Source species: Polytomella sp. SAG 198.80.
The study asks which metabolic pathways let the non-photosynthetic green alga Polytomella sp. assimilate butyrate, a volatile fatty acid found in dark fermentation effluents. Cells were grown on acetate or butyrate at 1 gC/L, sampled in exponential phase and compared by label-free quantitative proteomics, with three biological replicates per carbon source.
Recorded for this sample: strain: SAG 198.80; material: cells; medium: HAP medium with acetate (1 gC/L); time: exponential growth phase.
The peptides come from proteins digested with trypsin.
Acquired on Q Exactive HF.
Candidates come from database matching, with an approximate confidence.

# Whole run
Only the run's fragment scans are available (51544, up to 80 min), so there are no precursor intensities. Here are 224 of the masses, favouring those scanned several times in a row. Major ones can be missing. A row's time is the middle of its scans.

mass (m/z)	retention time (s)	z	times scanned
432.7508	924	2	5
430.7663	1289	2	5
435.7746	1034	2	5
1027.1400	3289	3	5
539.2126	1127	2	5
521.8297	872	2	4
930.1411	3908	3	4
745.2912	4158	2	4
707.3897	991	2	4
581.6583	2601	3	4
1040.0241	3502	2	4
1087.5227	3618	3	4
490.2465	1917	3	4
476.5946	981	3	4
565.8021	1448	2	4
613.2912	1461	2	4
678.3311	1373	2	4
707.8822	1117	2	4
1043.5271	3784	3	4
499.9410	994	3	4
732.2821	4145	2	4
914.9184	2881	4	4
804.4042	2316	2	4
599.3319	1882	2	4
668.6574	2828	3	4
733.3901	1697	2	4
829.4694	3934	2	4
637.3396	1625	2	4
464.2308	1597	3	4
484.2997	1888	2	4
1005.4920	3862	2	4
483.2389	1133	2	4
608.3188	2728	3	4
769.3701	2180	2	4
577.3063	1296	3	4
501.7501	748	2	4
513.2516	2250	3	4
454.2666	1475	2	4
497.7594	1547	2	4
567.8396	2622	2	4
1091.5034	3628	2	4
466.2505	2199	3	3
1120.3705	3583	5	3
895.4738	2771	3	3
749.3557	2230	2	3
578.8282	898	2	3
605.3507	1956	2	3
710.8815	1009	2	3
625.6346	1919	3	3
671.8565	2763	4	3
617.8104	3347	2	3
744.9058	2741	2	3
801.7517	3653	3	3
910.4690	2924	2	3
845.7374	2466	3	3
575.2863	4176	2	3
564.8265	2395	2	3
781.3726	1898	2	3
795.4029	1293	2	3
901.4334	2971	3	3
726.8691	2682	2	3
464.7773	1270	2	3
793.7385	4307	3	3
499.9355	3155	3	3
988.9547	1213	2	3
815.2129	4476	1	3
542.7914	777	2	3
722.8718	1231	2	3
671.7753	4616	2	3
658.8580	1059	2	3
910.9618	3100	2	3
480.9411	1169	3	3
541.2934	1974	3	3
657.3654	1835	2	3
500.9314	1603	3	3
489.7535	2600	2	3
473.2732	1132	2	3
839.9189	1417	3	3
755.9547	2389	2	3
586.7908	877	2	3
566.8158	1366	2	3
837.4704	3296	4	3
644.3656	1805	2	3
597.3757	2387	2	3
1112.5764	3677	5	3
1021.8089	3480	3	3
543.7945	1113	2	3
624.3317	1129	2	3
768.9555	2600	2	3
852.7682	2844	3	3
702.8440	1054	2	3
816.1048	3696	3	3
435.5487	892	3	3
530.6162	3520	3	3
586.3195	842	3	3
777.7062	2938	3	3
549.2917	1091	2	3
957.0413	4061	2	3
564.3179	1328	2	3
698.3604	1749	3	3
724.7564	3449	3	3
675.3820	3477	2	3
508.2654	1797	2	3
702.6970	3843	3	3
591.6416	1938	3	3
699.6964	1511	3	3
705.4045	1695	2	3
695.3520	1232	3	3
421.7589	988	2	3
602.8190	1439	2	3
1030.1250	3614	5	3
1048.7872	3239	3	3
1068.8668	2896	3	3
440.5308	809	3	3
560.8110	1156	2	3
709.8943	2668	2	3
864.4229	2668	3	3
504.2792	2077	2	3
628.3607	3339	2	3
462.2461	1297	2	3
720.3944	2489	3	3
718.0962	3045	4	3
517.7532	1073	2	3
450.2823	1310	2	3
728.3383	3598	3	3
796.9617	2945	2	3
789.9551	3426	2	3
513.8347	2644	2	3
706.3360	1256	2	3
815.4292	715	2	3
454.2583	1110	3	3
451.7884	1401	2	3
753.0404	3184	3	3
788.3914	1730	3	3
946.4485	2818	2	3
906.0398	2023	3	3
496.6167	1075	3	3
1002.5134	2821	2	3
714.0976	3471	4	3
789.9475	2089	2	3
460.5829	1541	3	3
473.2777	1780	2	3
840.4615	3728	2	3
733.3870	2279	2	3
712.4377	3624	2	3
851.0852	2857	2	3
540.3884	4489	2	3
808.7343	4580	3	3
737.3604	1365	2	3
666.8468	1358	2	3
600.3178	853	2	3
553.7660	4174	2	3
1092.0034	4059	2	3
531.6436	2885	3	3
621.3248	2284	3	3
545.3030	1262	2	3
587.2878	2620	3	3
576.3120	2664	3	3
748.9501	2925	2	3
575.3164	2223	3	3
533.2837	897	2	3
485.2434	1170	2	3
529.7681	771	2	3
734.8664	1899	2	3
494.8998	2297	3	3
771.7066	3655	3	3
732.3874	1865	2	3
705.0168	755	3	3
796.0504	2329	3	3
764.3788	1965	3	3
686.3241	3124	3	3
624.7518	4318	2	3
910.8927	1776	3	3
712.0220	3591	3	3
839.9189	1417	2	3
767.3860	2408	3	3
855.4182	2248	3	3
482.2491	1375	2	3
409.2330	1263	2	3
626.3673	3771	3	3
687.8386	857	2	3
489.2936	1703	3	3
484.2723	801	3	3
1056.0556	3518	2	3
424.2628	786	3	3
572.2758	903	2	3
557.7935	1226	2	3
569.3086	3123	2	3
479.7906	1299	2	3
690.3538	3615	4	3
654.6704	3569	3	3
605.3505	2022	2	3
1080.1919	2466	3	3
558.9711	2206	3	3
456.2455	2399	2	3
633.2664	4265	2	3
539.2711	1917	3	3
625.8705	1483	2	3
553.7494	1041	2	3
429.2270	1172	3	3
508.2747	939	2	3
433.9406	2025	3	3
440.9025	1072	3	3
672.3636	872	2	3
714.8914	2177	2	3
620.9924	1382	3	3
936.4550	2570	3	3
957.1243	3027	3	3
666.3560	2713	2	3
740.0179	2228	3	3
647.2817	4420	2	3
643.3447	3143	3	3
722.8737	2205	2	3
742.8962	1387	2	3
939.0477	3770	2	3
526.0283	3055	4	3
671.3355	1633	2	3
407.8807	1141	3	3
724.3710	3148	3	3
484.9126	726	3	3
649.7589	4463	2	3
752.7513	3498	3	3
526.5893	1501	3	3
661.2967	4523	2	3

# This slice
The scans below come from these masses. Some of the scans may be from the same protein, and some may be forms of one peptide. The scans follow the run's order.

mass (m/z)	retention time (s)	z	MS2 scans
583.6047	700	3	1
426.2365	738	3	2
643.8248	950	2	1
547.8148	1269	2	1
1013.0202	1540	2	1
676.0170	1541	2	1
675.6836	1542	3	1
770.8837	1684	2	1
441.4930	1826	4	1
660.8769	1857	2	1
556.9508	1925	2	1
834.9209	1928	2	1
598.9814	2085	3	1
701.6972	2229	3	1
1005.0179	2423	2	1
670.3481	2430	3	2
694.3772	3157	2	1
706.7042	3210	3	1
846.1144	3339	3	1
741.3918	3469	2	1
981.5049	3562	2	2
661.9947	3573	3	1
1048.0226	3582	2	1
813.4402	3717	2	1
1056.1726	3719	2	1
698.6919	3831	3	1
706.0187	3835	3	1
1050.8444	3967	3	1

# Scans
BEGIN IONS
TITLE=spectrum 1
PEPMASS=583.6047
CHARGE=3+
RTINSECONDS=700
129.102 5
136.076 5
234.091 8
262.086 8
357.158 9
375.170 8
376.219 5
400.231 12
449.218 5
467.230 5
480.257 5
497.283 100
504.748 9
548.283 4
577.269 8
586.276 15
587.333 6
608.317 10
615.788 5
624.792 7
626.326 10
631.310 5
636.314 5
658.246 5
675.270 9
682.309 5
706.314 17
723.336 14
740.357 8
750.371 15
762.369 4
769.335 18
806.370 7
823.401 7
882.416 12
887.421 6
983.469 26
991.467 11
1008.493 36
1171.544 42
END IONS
Candidate sequences:
  AQGGAN[+0.9840]AGHTIYDDAGTK isolated at M+1 (60%)
  AQGGANAGHTIYDDAGTK isolated at M+2 (25%)
  something else (15%)
Source protein: Adenylosuccinate synthetase (PPAR00522_LOCUS1097, A0A7S0UPU2, Polytomella parva)
Identified fragments under the best match: y9 at 983.469; y7 at 769.335; y8 at 882.416; prec-18^3+ at 577.269; y12^2+ at 624.792; y4 at 376.219; y1-18 at 129.102; immonium Y at 136.076; y13^2+ at 682.309; y12-18^2+ at 615.788

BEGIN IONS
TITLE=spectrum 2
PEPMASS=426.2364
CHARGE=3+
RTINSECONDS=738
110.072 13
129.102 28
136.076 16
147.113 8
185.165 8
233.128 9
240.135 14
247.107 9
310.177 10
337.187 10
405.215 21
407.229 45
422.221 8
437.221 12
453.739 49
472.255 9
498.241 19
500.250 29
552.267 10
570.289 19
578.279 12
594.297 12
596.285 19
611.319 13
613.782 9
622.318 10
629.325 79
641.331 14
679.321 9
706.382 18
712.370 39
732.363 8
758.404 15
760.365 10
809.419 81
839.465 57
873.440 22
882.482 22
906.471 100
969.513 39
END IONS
Candidate sequences:
  IEKPPAAYPYK (99%)
Source protein: Uncharacterized protein (PPAR00522_LOCUS6965, A0A7S0UZT2, Polytomella parva)
Identified fragments: y8 at 906.471; y7 at 809.419; y8^2+ at 453.739; y3 at 407.229; y6 at 712.370; int(PPAAY) at 500.250; y1-18 at 129.102; y7^2+ at 405.215; y4 at 570.289; immonium Y at 136.076; int(PAA) at 240.135; y5 at 641.331; y2 at 310.177; int(PPAA) at 337.187; y1 at 147.113

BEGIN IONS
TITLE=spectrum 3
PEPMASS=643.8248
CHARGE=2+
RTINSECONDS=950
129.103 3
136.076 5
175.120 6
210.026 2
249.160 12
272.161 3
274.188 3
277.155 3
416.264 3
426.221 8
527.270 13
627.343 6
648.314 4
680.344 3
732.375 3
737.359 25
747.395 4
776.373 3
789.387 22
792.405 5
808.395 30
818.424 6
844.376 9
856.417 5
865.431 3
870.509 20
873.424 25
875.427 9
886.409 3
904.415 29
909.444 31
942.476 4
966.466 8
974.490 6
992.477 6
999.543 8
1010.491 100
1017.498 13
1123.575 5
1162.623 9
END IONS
Candidate sequences:
  YITTAGNYEVR (99%)
Source protein: MHD domain-containing protein (PPAR00522_LOCUS14685, A0A7S0V4I6, Polytomella parva)
Identified fragments: y9 at 1010.491; y8 at 909.444; y7 at 808.395; y6 at 737.359; a2 at 249.160; y9-18 at 992.477; y1 at 175.120; immonium Y at 136.076; y10 at 1123.575; y2 at 274.188; y5 at 680.344; b2 at 277.155

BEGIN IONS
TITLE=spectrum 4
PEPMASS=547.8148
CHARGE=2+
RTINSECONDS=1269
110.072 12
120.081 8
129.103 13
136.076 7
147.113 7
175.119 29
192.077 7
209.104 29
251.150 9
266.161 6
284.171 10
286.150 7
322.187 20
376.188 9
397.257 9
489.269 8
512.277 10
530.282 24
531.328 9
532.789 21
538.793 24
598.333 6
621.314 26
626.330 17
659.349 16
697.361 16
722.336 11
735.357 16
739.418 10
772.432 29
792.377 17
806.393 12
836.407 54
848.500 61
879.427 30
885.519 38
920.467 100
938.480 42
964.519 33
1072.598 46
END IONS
Candidate sequences:
  AHLLFDLHK isolated at M+1 (99%)
Source protein: Adenylosuccinate synthetase (PPAR00522_LOCUS1097, A0A7S0UPU2, Polytomella parva)
Identified fragments: y7 at 885.519; y6 at 772.432; b2 at 209.104; prec-17^2+ at 538.793; b3 at 322.187; b6 at 697.361; y5 at 659.349; y1-18 at 129.103; immonium H at 110.072; y4 at 512.277; y2 at 284.171; y3 at 397.257; int(LFD) at 376.188; immonium F at 120.081; int(LLFD) at 489.269; y1 at 147.113; y2-18 at 266.161

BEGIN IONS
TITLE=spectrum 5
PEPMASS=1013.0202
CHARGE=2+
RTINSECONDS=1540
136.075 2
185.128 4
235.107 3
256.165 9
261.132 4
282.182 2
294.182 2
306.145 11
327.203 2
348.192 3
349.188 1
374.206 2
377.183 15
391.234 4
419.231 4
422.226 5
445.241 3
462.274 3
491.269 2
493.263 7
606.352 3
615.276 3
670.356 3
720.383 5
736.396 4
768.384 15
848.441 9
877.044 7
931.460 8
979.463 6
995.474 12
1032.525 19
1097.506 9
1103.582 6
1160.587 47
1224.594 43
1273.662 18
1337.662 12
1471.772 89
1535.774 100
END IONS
Candidate sequences:
  IAAYAPTLGATM[+15.9949]QNIASSTK (99%)
Source protein: Uncharacterized protein (PPAR00522_LOCUS11476, A0A7S0UXZ8, Polytomella parva)
Identified fragments: y15 at 1535.774; y15-64 at 1471.772; y12-64 at 1160.587; y12 at 1224.594; y10-64 at 1032.525; y15^2+ at 768.384; int(AAYA) at 377.183; y13 at 1337.662; y9 at 995.474; int(AAY) at 306.145; y8 at 848.441; b3 at 256.165; y5 at 493.263; y7 at 720.383; y4 at 422.226; a4 at 391.234; y15-64^2+ at 736.396; b2 at 185.128; b4 at 419.231; int(AY) at 235.107; b7-18 at 670.356; y6 at 606.352; immonium Y at 136.075

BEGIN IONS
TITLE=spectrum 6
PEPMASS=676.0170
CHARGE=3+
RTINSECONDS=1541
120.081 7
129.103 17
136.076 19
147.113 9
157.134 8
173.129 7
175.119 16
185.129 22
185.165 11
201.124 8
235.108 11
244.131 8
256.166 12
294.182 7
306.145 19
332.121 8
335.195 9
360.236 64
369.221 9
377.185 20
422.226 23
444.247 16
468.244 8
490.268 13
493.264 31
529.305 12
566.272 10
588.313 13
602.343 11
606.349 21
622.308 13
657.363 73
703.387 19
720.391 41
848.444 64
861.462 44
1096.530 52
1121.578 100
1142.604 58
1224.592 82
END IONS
Candidate sequences:
  IAAYAPTLGATM[+15.9949]QNIASSTK isolated at M+1 (99%)
Source protein: Uncharacterized protein (PPAR00522_LOCUS11476, A0A7S0UXZ8, Polytomella parva)
Identified fragments: y12 at 1224.592; y8 at 848.444; y10 at 1096.530; y7 at 720.391; y5 at 493.264; y4 at 422.226; b2 at 185.129; y6 at 606.349; int(AAYA) at 377.185; int(AAY) at 306.145; immonium Y at 136.076; y1-18 at 129.103; b5 at 490.268; b3 at 256.166; int(AY) at 235.108; y3 at 335.195; y1 at 147.113; a2 at 157.134

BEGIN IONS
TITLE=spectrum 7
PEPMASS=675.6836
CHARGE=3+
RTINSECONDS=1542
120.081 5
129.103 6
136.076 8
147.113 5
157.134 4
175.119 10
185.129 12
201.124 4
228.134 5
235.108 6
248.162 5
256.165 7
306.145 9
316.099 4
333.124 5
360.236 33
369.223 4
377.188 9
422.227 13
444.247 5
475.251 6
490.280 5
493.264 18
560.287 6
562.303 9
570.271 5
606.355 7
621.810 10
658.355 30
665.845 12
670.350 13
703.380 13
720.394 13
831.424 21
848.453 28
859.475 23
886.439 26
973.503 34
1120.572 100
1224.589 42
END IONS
The same neutral mass as scan 5, at another charge and at about the same time. Shared peaks include that scan's b2, b3, y4, y5, y6, y7, y8 and y12.
Candidate sequences:
  IAAYAPTLGATM[+15.9949]QNIASSTK (99%)
Source protein: Uncharacterized protein (PPAR00522_LOCUS11476, A0A7S0UXZ8, Polytomella parva)
Identified fragments: y12 at 1224.589; y8 at 848.453; y8-17 at 831.424; y5 at 493.264; y4 at 422.227; y7 at 720.394; b7-18 at 670.350; b2 at 185.129; int(AAY) at 306.145; immonium Y at 136.076; y6 at 606.355; b3 at 256.165; y1-18 at 129.103; y5-18 at 475.251; y2 at 248.162; y1 at 147.113; a2 at 157.134

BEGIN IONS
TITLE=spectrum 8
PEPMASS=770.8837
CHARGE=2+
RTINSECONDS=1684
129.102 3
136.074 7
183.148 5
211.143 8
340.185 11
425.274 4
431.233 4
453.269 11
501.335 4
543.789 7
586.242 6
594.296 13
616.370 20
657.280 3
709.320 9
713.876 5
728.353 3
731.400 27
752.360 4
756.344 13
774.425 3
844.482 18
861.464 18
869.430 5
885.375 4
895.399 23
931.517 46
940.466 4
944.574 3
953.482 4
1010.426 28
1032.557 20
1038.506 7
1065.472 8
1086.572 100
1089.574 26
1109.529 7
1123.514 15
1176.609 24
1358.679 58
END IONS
Candidate sequences:
  TIGTC[+57.0215]FSDAGLALSK (90%)
Source protein: Uncharacterized protein (PPAR00522_LOCUS11476, A0A7S0UXZ8, Polytomella parva)
Identified fragments: b10 at 1010.426; y9 at 861.464; b11 at 1123.514; y9^2+ at 431.233; y8 at 774.425; y1-18 at 129.102

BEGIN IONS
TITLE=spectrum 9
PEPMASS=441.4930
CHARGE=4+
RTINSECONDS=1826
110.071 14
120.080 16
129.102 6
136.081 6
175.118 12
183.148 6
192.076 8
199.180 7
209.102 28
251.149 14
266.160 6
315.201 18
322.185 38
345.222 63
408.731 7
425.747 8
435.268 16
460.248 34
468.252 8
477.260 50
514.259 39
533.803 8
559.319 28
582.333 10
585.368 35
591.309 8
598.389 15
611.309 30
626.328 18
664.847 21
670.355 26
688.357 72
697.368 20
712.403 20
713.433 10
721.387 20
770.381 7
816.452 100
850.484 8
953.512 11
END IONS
Candidate sequences:
  AHLLFDLHKEVDGLR (99%)
Source protein: Adenylosuccinate synthetase (PPAR00522_LOCUS1097, A0A7S0UPU2, Polytomella parva)
Identified fragments: y7 at 816.452; y6 at 688.357; y3 at 345.222; y8^2+ at 477.260; b3 at 322.185; y4 at 460.248; b2 at 209.102; y5 at 559.319; y6-18 at 670.355; y11^2+ at 664.847; b6 at 697.368; y12^2+ at 721.387; b4 at 435.268; immonium F at 120.080; immonium H at 110.071; int(HL) at 251.149; y1 at 175.118; y8 at 953.512; b5 at 582.333; y10^2+ at 591.309; y9^2+ at 533.803; y8-18^2+ at 468.252; y7^2+ at 408.731; int(HK) at 266.160
Further peaks fit a co-eluting peptide: RIEDPIGLLPAK [z=3] - y3 at 315.201; b4 at 514.259; y6 at 598.389; b5 at 611.309

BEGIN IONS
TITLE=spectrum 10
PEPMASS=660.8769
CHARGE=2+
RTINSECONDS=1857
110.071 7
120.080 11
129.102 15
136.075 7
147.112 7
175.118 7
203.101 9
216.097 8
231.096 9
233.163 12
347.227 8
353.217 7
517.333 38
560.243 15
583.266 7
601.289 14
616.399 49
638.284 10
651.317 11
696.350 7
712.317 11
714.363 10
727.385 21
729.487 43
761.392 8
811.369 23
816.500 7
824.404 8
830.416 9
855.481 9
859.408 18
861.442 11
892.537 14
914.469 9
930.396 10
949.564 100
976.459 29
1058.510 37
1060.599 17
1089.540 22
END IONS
Candidate sequences:
  GVSQGYIVGLTVK (99%)
Source protein: Uncharacterized protein (PPAR00522_LOCUS6965, A0A7S0UZT2, Polytomella parva)
Identified fragments: y9 at 949.564; y6 at 616.399; y7 at 729.487; y5 at 517.333; y10-17 at 1060.599; a2 at 129.102; y8 at 892.537; b9 at 861.442; int(SQ) at 216.097; y3 at 347.227; immonium Y at 136.075; y1 at 147.112

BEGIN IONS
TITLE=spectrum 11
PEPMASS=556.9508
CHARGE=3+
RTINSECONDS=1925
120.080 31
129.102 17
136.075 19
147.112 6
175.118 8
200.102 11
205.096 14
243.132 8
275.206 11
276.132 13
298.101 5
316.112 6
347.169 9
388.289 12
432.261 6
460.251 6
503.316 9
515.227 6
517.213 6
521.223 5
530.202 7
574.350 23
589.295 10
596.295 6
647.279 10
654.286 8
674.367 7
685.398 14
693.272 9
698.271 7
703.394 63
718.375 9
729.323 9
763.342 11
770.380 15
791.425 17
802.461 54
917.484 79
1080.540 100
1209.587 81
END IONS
Candidate sequences:
  FGAALEYDVEADIKK (99%)
Source protein: Adenylosuccinate synthetase (PPAR00522_LOCUS1097, A0A7S0UPU2, Polytomella parva)
Identified fragments: y9 at 1080.540; y10 at 1209.587; y8 at 917.484; y6 at 703.394; y7 at 802.461; immonium F at 120.080; y5 at 574.350; immonium Y at 136.075; y1-18 at 129.102; b2 at 205.096; b3 at 276.132; y3 at 388.289; int(GAA) at 200.102; y2 at 275.206; b6 at 589.295; b4 at 347.169; y4 at 503.316; int(LE) at 243.132; int(EAD) at 316.112; b5 at 460.251; a5 at 432.261; y10-18^2+ at 596.295; y1 at 147.112; int(LEYD) at 521.223; int(EAD-18) at 298.101

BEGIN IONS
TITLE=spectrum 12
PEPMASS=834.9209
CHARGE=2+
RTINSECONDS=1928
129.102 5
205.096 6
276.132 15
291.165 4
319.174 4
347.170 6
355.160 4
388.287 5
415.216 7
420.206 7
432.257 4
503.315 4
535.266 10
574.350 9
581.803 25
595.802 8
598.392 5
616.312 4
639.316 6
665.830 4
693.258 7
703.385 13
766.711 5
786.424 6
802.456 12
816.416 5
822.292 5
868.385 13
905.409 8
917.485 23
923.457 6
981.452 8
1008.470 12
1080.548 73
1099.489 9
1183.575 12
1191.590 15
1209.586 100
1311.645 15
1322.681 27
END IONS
The same neutral mass as scan 11, in a different charge state and at about the same time. The peaks in common include scan 11's y3, y4, y5, y6, y7, y8, y9 and y10.
Candidate sequences:
  FGAALEYDVEADIKK (99%)
Source protein: Adenylosuccinate synthetase (PPAR00522_LOCUS1097, A0A7S0UPU2, Polytomella parva)
Identified fragments: y10 at 1209.586; y9 at 1080.548; y11 at 1322.681; y8 at 917.485; b3 at 276.132; y10-18 at 1191.590; y6 at 703.385; y7 at 802.456; y5 at 574.350; b2 at 205.096; b4 at 347.170; y1-18 at 129.102; y3 at 388.287; y4 at 503.315; a4 at 319.174

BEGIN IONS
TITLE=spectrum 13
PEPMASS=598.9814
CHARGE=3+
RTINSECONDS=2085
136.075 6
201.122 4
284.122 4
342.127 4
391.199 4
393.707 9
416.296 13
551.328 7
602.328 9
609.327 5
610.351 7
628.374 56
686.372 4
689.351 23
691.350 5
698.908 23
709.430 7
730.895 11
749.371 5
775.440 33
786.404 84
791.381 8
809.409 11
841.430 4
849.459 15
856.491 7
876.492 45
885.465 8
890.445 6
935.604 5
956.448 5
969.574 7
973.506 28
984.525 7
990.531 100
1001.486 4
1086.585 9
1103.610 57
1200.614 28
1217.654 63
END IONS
Candidate sequences:
  VSDLYNLNTFPDKLR (99%)
Source protein: Adenylosuccinate synthetase (PPAR00522_LOCUS1097, A0A7S0UPU2, Polytomella parva)
Identified fragments: y8 at 990.531; y10 at 1217.654; y9 at 1103.610; y5 at 628.374; y7 at 876.492; y6 at 775.440; y8-17 at 973.506; y3 at 416.296; y9-17 at 1086.585; immonium Y at 136.075; y10^2+ at 609.327; b3-18 at 284.122

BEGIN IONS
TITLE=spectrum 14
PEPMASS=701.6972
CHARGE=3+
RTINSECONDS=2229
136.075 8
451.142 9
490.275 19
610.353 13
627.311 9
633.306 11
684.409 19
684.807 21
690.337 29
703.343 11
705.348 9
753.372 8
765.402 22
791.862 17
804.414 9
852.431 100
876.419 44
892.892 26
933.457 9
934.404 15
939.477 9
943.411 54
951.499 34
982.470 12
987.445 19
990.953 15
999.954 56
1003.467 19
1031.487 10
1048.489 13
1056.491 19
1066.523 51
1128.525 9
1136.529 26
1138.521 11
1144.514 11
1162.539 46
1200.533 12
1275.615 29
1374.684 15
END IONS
Candidate sequences:
  FAPQVSVVLGTQWGDEGKGK (90%)
Source protein: Adenylosuccinate synthetase (PPAR00522_LOCUS1097, A0A7S0UPU2, Polytomella parva)
Identified fragments: y11 at 1162.539; y8 at 876.419; y12 at 1275.615; y7 at 690.337; y9-17 at 987.445; y13 at 1374.684; int(PQVSVV) at 610.353; y11-18 at 1144.514; y6 at 633.306

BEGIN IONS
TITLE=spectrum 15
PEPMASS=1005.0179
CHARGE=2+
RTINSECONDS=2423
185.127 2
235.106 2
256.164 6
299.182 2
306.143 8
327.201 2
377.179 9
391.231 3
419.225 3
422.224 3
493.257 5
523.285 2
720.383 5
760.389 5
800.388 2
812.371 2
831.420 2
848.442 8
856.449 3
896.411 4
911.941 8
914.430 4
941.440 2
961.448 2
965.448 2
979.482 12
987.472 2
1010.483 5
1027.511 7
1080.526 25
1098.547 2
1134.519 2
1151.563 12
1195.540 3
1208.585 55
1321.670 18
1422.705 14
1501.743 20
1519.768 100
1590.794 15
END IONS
Compared with scan 5, this peptide measures about 16.00 Da lighter. Recurring here: scan 5's b2, b3, b4, y4, y5, y7 and y8. Moved by the same mass, divided by the ion's charge: scan 5's y9 to 979.482, y12 to 1208.585, y13 to 1321.670, y15 to 1519.768, y15^2+ to 760.389.
Candidate sequences:
  IAAYAPTLGATMQNIASSTK (99%)
Source protein: Uncharacterized protein (PPAR00522_LOCUS11476, A0A7S0UXZ8, Polytomella parva)
Identified fragments: y15 at 1519.768; y12 at 1208.585; y10 at 1080.526; y13 at 1321.670; y16 at 1590.794; y14 at 1422.705; y11 at 1151.563; y9 at 979.482; int(AAYA) at 377.179; y8 at 848.442; int(AAY) at 306.143; b3 at 256.164; y7 at 720.383; y15^2+ at 760.389; y5 at 493.257; a4 at 391.231; y4 at 422.224; b4 at 419.225; b2 at 185.127; y8-17 at 831.420; int(AY) at 235.106

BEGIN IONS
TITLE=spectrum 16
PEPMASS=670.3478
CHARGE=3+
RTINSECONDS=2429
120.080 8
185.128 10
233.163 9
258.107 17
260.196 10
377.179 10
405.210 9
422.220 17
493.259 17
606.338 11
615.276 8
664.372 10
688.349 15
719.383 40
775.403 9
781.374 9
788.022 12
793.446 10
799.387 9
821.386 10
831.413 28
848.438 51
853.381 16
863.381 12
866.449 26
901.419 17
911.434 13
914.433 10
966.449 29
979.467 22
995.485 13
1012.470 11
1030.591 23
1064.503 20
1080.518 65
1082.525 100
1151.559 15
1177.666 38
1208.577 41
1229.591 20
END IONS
Same neutral mass as scan 15, in a different charge state and at about the same time. The peaks in common include scan 15's b2, y4, y5, y8, y9, y10, y11 and y12.
Candidate sequences:
  IAAYAPTLGATMQNIASSTK (90%)
Source protein: Uncharacterized protein (PPAR00522_LOCUS11476, A0A7S0UXZ8, Polytomella parva)
Identified fragments: y10 at 1080.518; y8 at 848.438; y12 at 1208.577; y8-17 at 831.413; y9 at 979.467; y5 at 493.259; y4 at 422.220; b7 at 688.349; y11 at 1151.559; y6 at 606.338; b2 at 185.128; int(AAYA) at 377.179

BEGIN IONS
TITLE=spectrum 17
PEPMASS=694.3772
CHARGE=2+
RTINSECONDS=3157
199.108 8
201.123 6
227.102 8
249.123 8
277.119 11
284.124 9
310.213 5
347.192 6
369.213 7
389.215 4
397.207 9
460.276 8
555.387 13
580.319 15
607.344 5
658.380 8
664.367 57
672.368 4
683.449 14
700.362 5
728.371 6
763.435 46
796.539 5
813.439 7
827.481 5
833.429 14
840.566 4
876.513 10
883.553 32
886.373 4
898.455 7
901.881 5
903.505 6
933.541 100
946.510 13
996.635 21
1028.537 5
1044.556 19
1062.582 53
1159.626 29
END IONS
Candidate sequences:
  IDPEGLVGFLAEK (99%)
Source protein: Uncharacterized protein (PPAR00522_LOCUS6965, A0A7S0UZT2, Polytomella parva)
Identified fragments: y9 at 933.541; y6 at 664.367; y10 at 1062.582; y7 at 763.435; y11 at 1159.626; y11^2+ at 580.319; y8 at 876.513; int(PEGL) at 397.207; int(PEG) at 284.124; y4 at 460.276; int(PE) at 227.102; int(PE-28) at 199.108; y3 at 347.192; a2 at 201.123; y5 at 607.344; int(GFLA) at 389.215

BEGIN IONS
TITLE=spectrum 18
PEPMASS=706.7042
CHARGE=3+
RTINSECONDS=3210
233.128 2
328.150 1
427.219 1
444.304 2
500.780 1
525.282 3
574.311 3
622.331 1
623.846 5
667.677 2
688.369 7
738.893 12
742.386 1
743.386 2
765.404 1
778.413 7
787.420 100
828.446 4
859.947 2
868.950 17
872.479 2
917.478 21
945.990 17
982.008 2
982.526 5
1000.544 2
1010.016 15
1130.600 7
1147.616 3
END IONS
Candidate sequences:
  VGAGPYPTEVFGALAEDLRR (99%)
Source protein: Adenylosuccinate synthetase (PPAR00522_LOCUS1097, A0A7S0UPU2, Polytomella parva)
Identified fragments: y14^2+ at 787.420; y16^2+ at 917.478; y17^2+ at 945.990; y15^2+ at 868.950; y19^2+ at 1010.016; y13^2+ at 738.893; y10-17 at 1130.600; y5 at 688.369; y14-18^2+ at 778.413; y9-18 at 982.526; y11^2+ at 623.846; y10 at 1147.616; y10^2+ at 574.311; y3 at 444.304; y9 at 1000.544; y7 at 872.479; y15-18^2+ at 859.947; int(PTEV) at 427.219; y9^2+ at 500.780; y6-17 at 742.386; int(PTE) at 328.150

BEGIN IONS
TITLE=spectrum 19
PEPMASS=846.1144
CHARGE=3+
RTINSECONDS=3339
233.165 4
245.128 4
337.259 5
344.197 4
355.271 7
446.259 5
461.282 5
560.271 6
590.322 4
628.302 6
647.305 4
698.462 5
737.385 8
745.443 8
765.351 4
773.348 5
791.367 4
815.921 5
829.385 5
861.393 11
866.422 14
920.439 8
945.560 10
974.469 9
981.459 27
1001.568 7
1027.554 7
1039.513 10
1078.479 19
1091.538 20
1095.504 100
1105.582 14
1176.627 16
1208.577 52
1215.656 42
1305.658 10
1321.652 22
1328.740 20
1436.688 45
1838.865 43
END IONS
Candidate sequences:
  KLLPFVTDSVDLINDEFEKGTR (99%)
Source protein: Adenylosuccinate synthetase (PPAR00522_LOCUS1097, A0A7S0UPU2, Polytomella parva)
Identified fragments: y9 at 1095.504; y10 at 1208.577; y12 at 1436.688; y16 at 1838.865; b11 at 1215.656; y8 at 981.459; y11 at 1321.652; y19^2+ at 1091.538; b12 at 1328.740; y9-17 at 1078.479; y7 at 866.422; y6 at 737.385; b3 at 355.271; b9 at 1001.568; int(PFVTD) at 560.271; b6 at 698.462; b3-18 at 337.259; y4 at 461.282; int(PF) at 245.128; int(PFV) at 344.197; int(PFVTDS) at 647.305; y5 at 590.322

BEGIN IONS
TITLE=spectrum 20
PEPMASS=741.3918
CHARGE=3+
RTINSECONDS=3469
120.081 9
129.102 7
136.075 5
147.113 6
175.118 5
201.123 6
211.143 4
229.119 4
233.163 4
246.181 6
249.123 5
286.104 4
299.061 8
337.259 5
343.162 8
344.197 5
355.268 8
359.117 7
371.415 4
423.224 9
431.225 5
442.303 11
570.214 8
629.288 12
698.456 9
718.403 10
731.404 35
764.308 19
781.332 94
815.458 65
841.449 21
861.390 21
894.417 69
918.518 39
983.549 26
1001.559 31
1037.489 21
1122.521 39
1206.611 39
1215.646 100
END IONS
Compared with scan 19, this peptide measures about 314.17 Da lighter. Shared peaks include that scan's b3, b6, b9 and b11. Moved by the same mass: scan 19's y4 to 147.113 (y1 here), y6 to 423.224 (y3 here), y9 to 781.332 (y6 here), y10 to 894.417 (y7 here), y12 to 1122.521 (y9 here).
Candidate sequences:
  KLLPFVTDSVDLINDEFEK (99%)
Source protein: Adenylosuccinate synthetase (PPAR00522_LOCUS1097, A0A7S0UPU2, Polytomella parva)
Identified fragments: b11 at 1215.646; y6 at 781.332; y7 at 894.417; y9 at 1122.521; b9 at 1001.559; b9-18 at 983.549; y6-17 at 764.308; b6 at 698.456; y3 at 423.224; immonium F at 120.081; int(IND) at 343.162; b3 at 355.268; int(NDE) at 359.117; y1-18 at 129.102; y1 at 147.113; int(VT) at 201.123; int(PFV) at 344.197; b3-18 at 337.259; int(DL) at 229.119; int(LP) at 211.143

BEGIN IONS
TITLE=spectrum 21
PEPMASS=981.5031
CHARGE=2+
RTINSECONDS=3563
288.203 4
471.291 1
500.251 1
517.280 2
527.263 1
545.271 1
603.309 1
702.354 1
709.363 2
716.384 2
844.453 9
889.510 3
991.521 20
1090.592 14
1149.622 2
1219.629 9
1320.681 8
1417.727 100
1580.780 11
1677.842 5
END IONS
Relative to scan 18, this peptide measures about 156.10 Da lighter. Shifted by that mass, divided by the ion's charge: that scan's y3 to 288.203 (y2 here), y7 to 716.384 (y6 here), y9 to 844.453 (y8 here), y10 to 991.521 (y9 here), y14^2+ to 709.363 (y13^2+ here).
Candidate sequences:
  VGAGPYPTEVFGALAEDLR (99%)
Source protein: Adenylosuccinate synthetase (PPAR00522_LOCUS1097, A0A7S0UPU2, Polytomella parva)
Identified fragments: y13 at 1417.727; y9 at 991.521; y10 at 1090.592; y14 at 1580.780; y11 at 1219.629; y8 at 844.453; y12 at 1320.681; y15 at 1677.842; y2 at 288.203; y13^2+ at 709.363; y6 at 716.384; a6 at 517.280; y5 at 603.309; b6-18 at 527.263; b6 at 545.271

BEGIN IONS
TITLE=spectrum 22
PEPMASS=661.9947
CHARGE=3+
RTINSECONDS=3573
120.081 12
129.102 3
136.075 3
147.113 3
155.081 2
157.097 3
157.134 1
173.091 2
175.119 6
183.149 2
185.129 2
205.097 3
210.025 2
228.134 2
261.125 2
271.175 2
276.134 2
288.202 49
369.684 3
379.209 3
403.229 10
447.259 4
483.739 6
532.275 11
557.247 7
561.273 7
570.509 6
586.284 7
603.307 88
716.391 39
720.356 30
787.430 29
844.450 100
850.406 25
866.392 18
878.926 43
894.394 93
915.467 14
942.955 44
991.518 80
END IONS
Relative to scan 21, this peptide measures about 21.97 Da heavier. Shared peaks include scan 21's y2, y5, y6, y8 and y9. Moved by the same mass, divided by the ion's charge: scan 21's y13^2+ to 720.356.
Candidate sequences:
  VGAGPYPTEVFGALAEDLR + a sodium ion in place of a proton (+21.982 Da) (site open) (90%)
Source protein: Adenylosuccinate synthetase (PPAR00522_LOCUS1097, A0A7S0UPU2, Polytomella parva)
Identified fragments: y8 at 844.450; b9 at 894.394; y5 at 603.307; y9 at 991.518; y2 at 288.202; y18^2+ at 942.955; y16^2+ at 878.926; y6 at 716.391; y13^2+ at 720.356; y7 at 787.430; immonium F at 120.081; y4 at 532.275; y3 at 403.229; y5-17 at 586.284; y1 at 175.119; b2 at 157.097; a2 at 129.102; immonium Y at 136.075; int(FG) at 205.097; int(AL) at 185.129; b3 at 228.134; int(FGA) at 276.134; y2-17 at 271.175; int(PY) at 261.125; int(GP) at 155.081; int(AL-28) at 157.134

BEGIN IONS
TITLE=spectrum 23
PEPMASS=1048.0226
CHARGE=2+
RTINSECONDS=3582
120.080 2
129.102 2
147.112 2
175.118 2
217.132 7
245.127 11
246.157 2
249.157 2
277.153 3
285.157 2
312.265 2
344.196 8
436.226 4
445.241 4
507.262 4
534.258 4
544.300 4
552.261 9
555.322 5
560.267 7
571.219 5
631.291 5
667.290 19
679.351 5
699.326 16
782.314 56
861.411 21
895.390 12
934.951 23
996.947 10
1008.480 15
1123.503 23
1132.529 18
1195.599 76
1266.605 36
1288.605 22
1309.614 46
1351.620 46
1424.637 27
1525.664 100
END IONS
Candidate sequences:
  LLPFVTDSVDLIN[+0.9840]DEFEK (99%)
Source protein: Adenylosuccinate synthetase (PPAR00522_LOCUS1097, A0A7S0UPU2, Polytomella parva)
Identified fragments: y13 at 1525.664; y6 at 782.314; y11 at 1309.614; y12 at 1424.637; y9 at 1123.503; y16^2+ at 934.951; y5 at 667.290; y8 at 1008.480; y7 at 895.390; int(PF) at 245.127; y4 at 552.261; int(PFV) at 344.196; int(PF-28) at 217.132; int(PFVTD) at 560.267; int(PFVT) at 445.241; y4-18 at 534.258; y1-18 at 129.102; immonium F at 120.080; y1 at 147.112

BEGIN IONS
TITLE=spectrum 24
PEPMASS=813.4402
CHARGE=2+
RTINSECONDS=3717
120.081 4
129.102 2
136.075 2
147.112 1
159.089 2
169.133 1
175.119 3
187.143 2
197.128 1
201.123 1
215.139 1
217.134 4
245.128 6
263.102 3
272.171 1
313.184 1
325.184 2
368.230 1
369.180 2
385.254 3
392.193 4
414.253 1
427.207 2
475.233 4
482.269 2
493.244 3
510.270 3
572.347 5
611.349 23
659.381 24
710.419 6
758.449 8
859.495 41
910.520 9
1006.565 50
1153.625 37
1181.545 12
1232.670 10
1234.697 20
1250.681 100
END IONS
Candidate sequences:
  FDIPFFTVSGIQVR (99%)
Source protein: MHD domain-containing protein (PPAR00522_LOCUS14685, A0A7S0V4I6, Polytomella parva)
Identified fragments: y11 at 1250.681; y9 at 1006.565; y8 at 859.495; y10 at 1153.625; y6 at 659.381; y11-18 at 1232.670; y7 at 758.449; int(PF) at 245.128; y5 at 572.347; int(PF-28) at 217.134; immonium F at 120.081; int(PFF) at 392.193; b2 at 263.102; int(PFFT) at 493.244; y1 at 175.119; int(TV) at 201.123

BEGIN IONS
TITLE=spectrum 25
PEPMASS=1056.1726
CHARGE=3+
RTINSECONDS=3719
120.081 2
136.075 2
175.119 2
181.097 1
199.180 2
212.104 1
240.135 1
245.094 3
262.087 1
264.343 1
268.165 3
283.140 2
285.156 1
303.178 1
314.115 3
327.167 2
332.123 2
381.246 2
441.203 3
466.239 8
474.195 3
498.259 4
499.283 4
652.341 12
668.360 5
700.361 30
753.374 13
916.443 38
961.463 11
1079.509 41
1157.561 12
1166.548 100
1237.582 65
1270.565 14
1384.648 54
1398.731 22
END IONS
Candidate sequences:
  ILTPSSASAFVVDPM[+15.9949]SYFASYYTSVYQR (90%)
Source protein: Uncharacterized protein (PPAR00522_LOCUS11476, A0A7S0UXZ8, Polytomella parva)
Identified fragments: y9 at 1166.548; y10 at 1237.582; y11 at 1384.648; y8 at 1079.509; y7 at 916.443; y6 at 753.374; y5 at 652.341; y3 at 466.239; int(PM[+15.9949]) at 245.094; immonium F at 120.081; y1 at 175.119; immonium Y at 136.075; a2 at 199.180; y2 at 303.178

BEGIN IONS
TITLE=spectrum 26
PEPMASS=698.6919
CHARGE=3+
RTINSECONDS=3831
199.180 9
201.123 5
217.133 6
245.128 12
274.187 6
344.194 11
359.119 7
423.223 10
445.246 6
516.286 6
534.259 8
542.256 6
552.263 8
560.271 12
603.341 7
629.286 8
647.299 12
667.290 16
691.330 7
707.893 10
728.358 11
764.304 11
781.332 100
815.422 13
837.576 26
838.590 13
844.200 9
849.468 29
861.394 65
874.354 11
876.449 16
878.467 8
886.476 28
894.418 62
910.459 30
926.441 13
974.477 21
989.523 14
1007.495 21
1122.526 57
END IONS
Relative to scan 23, the neutral mass is about 0.98 Da lighter. Recurring here: scan 23's y4 and y5. Moved by the same mass: that scan's y6 to 781.332, y7 to 894.418, y8 to 1007.495, y9 to 1122.526.
Candidate sequences:
  LLPFVTDSVDLINDEFEK (90%)
Source protein: Adenylosuccinate synthetase (PPAR00522_LOCUS1097, A0A7S0UPU2, Polytomella parva)
Identified fragments: y6 at 781.332; y7 at 894.418; y9 at 1122.526; y8 at 1007.495; y5 at 667.290; int(PFVTDS) at 647.299; int(PFVTD) at 560.271; int(PF) at 245.128; int(PFV) at 344.194; y6-17 at 764.304; y3 at 423.223; a2 at 199.180; y4 at 552.263; y4-18 at 534.259; int(NDE) at 359.119; int(PF-28) at 217.133; int(PFVT) at 445.246; int(VT) at 201.123

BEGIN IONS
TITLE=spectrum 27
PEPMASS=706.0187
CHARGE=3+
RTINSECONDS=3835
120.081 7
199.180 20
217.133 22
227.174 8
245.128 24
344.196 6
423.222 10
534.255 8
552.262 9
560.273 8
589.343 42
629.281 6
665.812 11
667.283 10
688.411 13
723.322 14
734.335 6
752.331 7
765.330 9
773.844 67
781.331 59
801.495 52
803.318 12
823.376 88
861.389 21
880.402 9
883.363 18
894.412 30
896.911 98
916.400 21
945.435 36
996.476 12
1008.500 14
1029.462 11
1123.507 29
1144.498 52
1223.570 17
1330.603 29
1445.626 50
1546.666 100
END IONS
Compared with scan 26, the neutral mass is about 21.98 Da heavier. The peaks in common include scan 26's y3, y4, y5, y6 and y7. Moved by the same mass: scan 26's y9 to 1144.498.
Candidate sequences:
  LLPFVTDSVDLINDEFEK with a sodium ion in place of a proton (+21.982 Da); the site is not settled (90%)
Source protein: Adenylosuccinate synthetase (PPAR00522_LOCUS1097, A0A7S0UPU2, Polytomella parva)
Identified fragments: y13 at 1546.666; y15^2+ at 896.911; y14^2+ at 823.376; y13^2+ at 773.844; y6 at 781.331; y9 at 1144.498; y12 at 1445.626; y16^2+ at 945.435; y7 at 894.412; y11 at 1330.603; int(PF) at 245.128; int(PF-28) at 217.133; a2 at 199.180; y12^2+ at 723.322; y11^2+ at 665.812; y5 at 667.283; y3 at 423.222; y4 at 552.262; y13-17^2+ at 765.330; y4-18 at 534.255; b2 at 227.174; immonium F at 120.081; int(PFV) at 344.196

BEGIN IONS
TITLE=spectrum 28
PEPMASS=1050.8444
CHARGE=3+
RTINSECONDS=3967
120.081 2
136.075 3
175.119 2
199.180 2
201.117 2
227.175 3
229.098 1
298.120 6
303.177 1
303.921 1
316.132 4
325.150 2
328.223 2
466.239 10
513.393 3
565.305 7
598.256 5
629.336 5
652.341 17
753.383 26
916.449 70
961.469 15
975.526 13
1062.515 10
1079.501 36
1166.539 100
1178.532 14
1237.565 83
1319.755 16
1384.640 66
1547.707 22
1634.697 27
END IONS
Relative to scan 25, the neutral mass is about 15.98 Da lighter. Recurring here: that scan's y3, y5, y6, y7, y8, y9, y10 and y11.
Candidate sequences:
  ILTPSSASAFVVDPMSYFASYYTSVYQR (99%)
Source protein: Uncharacterized protein (PPAR00522_LOCUS11476, A0A7S0UXZ8, Polytomella parva)
Identified fragments: y9 at 1166.539; y10 at 1237.565; y7 at 916.449; y11 at 1384.640; y8 at 1079.501; y6 at 753.383; y12 at 1547.707; y5 at 652.341; b10 at 975.526; y3 at 466.239; y4 at 565.305; int(PMS-18) at 298.120; int(PMS) at 316.132; immonium Y at 136.075; b2 at 227.175; y1 at 175.119; immonium F at 120.081; b3 at 328.223; a2 at 199.180; y2 at 303.177; int(PM) at 229.098

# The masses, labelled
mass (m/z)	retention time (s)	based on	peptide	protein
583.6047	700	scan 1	AQGGAN[+0.9840]AGHTIYDDAGTK isolated at M+1 (uncertain)	Adenylosuccinate synthetase (A0A7S0UPU2)
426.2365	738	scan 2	IEKPPAAYPYK	Uncharacterized protein (A0A7S0UZT2)
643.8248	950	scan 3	YITTAGNYEVR	MHD domain-containing protein (A0A7S0V4I6)
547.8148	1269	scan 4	AHLLFDLHK isolated at M+1	Adenylosuccinate synthetase (A0A7S0UPU2)
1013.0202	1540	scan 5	IAAYAPTLGATM[+15.9949]QNIASSTK	Uncharacterized protein (A0A7S0UXZ8)
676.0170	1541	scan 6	IAAYAPTLGATM[+15.9949]QNIASSTK isolated at M+1	Uncharacterized protein (A0A7S0UXZ8)
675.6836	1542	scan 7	IAAYAPTLGATM[+15.9949]QNIASSTK	Uncharacterized protein (A0A7S0UXZ8)
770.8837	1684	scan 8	TIGTC[+57.0215]FSDAGLALSK	Uncharacterized protein (A0A7S0UXZ8)
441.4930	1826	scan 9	AHLLFDLHKEVDGLR	Adenylosuccinate synthetase (A0A7S0UPU2)
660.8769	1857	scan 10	GVSQGYIVGLTVK	Uncharacterized protein (A0A7S0UZT2)
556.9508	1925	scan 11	FGAALEYDVEADIKK	Adenylosuccinate synthetase (A0A7S0UPU2)
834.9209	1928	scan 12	FGAALEYDVEADIKK	Adenylosuccinate synthetase (A0A7S0UPU2)
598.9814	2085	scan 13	VSDLYNLNTFPDKLR	Adenylosuccinate synthetase (A0A7S0UPU2)
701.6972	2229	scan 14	FAPQVSVVLGTQWGDEGKGK	Adenylosuccinate synthetase (A0A7S0UPU2)
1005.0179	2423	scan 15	IAAYAPTLGATMQNIASSTK	Uncharacterized protein (A0A7S0UXZ8)
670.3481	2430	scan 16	IAAYAPTLGATMQNIASSTK	Uncharacterized protein (A0A7S0UXZ8)
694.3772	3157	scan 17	IDPEGLVGFLAEK	Uncharacterized protein (A0A7S0UZT2)
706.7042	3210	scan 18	VGAGPYPTEVFGALAEDLRR	Adenylosuccinate synthetase (A0A7S0UPU2)
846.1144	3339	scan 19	KLLPFVTDSVDLINDEFEKGTR	Adenylosuccinate synthetase (A0A7S0UPU2)
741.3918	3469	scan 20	KLLPFVTDSVDLINDEFEK	Adenylosuccinate synthetase (A0A7S0UPU2)
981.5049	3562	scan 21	VGAGPYPTEVFGALAEDLR	Adenylosuccinate synthetase (A0A7S0UPU2)
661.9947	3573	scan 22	VGAGPYPTEVFGALAEDLR plus a sodium ion in place of a proton (+21.982 Da), site not determined	Adenylosuccinate synthetase (A0A7S0UPU2)
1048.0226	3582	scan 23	LLPFVTDSVDLIN[+0.9840]DEFEK	Adenylosuccinate synthetase (A0A7S0UPU2)
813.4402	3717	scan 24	FDIPFFTVSGIQVR	MHD domain-containing protein (A0A7S0V4I6)
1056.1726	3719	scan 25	ILTPSSASAFVVDPM[+15.9949]SYFASYYTSVYQR	Uncharacterized protein (A0A7S0UXZ8)
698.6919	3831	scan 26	LLPFVTDSVDLINDEFEK	Adenylosuccinate synthetase (A0A7S0UPU2)
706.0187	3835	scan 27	LLPFVTDSVDLINDEFEK plus a sodium ion in place of a proton (+21.982 Da), site not determined	Adenylosuccinate synthetase (A0A7S0UPU2)
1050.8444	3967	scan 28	ILTPSSASAFVVDPMSYFASYYTSVYQR	Uncharacterized protein (A0A7S0UXZ8)

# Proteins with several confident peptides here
- Scans 1, 4, 9, 11, 12, 13, 14, 18, 19, 20, 21, 22, 23, 26 and 27: 11 peptides of Adenylosuccinate synthetase (PPAR00522_LOCUS1097, A0A7S0UPU2, Polytomella parva). These scans cover residues 47-66, 81-98, 152-166, 199-213, 223-237, 244-265 and 321-340 of its 345 residues.
- Scans 2, 10 and 17: 3 peptides of Uncharacterized protein (PPAR00522_LOCUS6965, A0A7S0UZT2, Polytomella parva). These scans cover residues 130-142, 175-187 and 217-227 of its 308 residues.
- Scans 3 and 24: 2 peptides of MHD domain-containing protein (PPAR00522_LOCUS14685, A0A7S0V4I6, Polytomella parva). These scans cover residues 384-397 and 415-425 of its 433 residues.
- Scans 5, 6, 7, 8, 15, 16, 25 and 28: 3 peptides of Uncharacterized protein (PPAR00522_LOCUS11476, A0A7S0UXZ8, Polytomella parva). These scans cover residues 312-326, 376-395 and 505-532 of its 835 residues.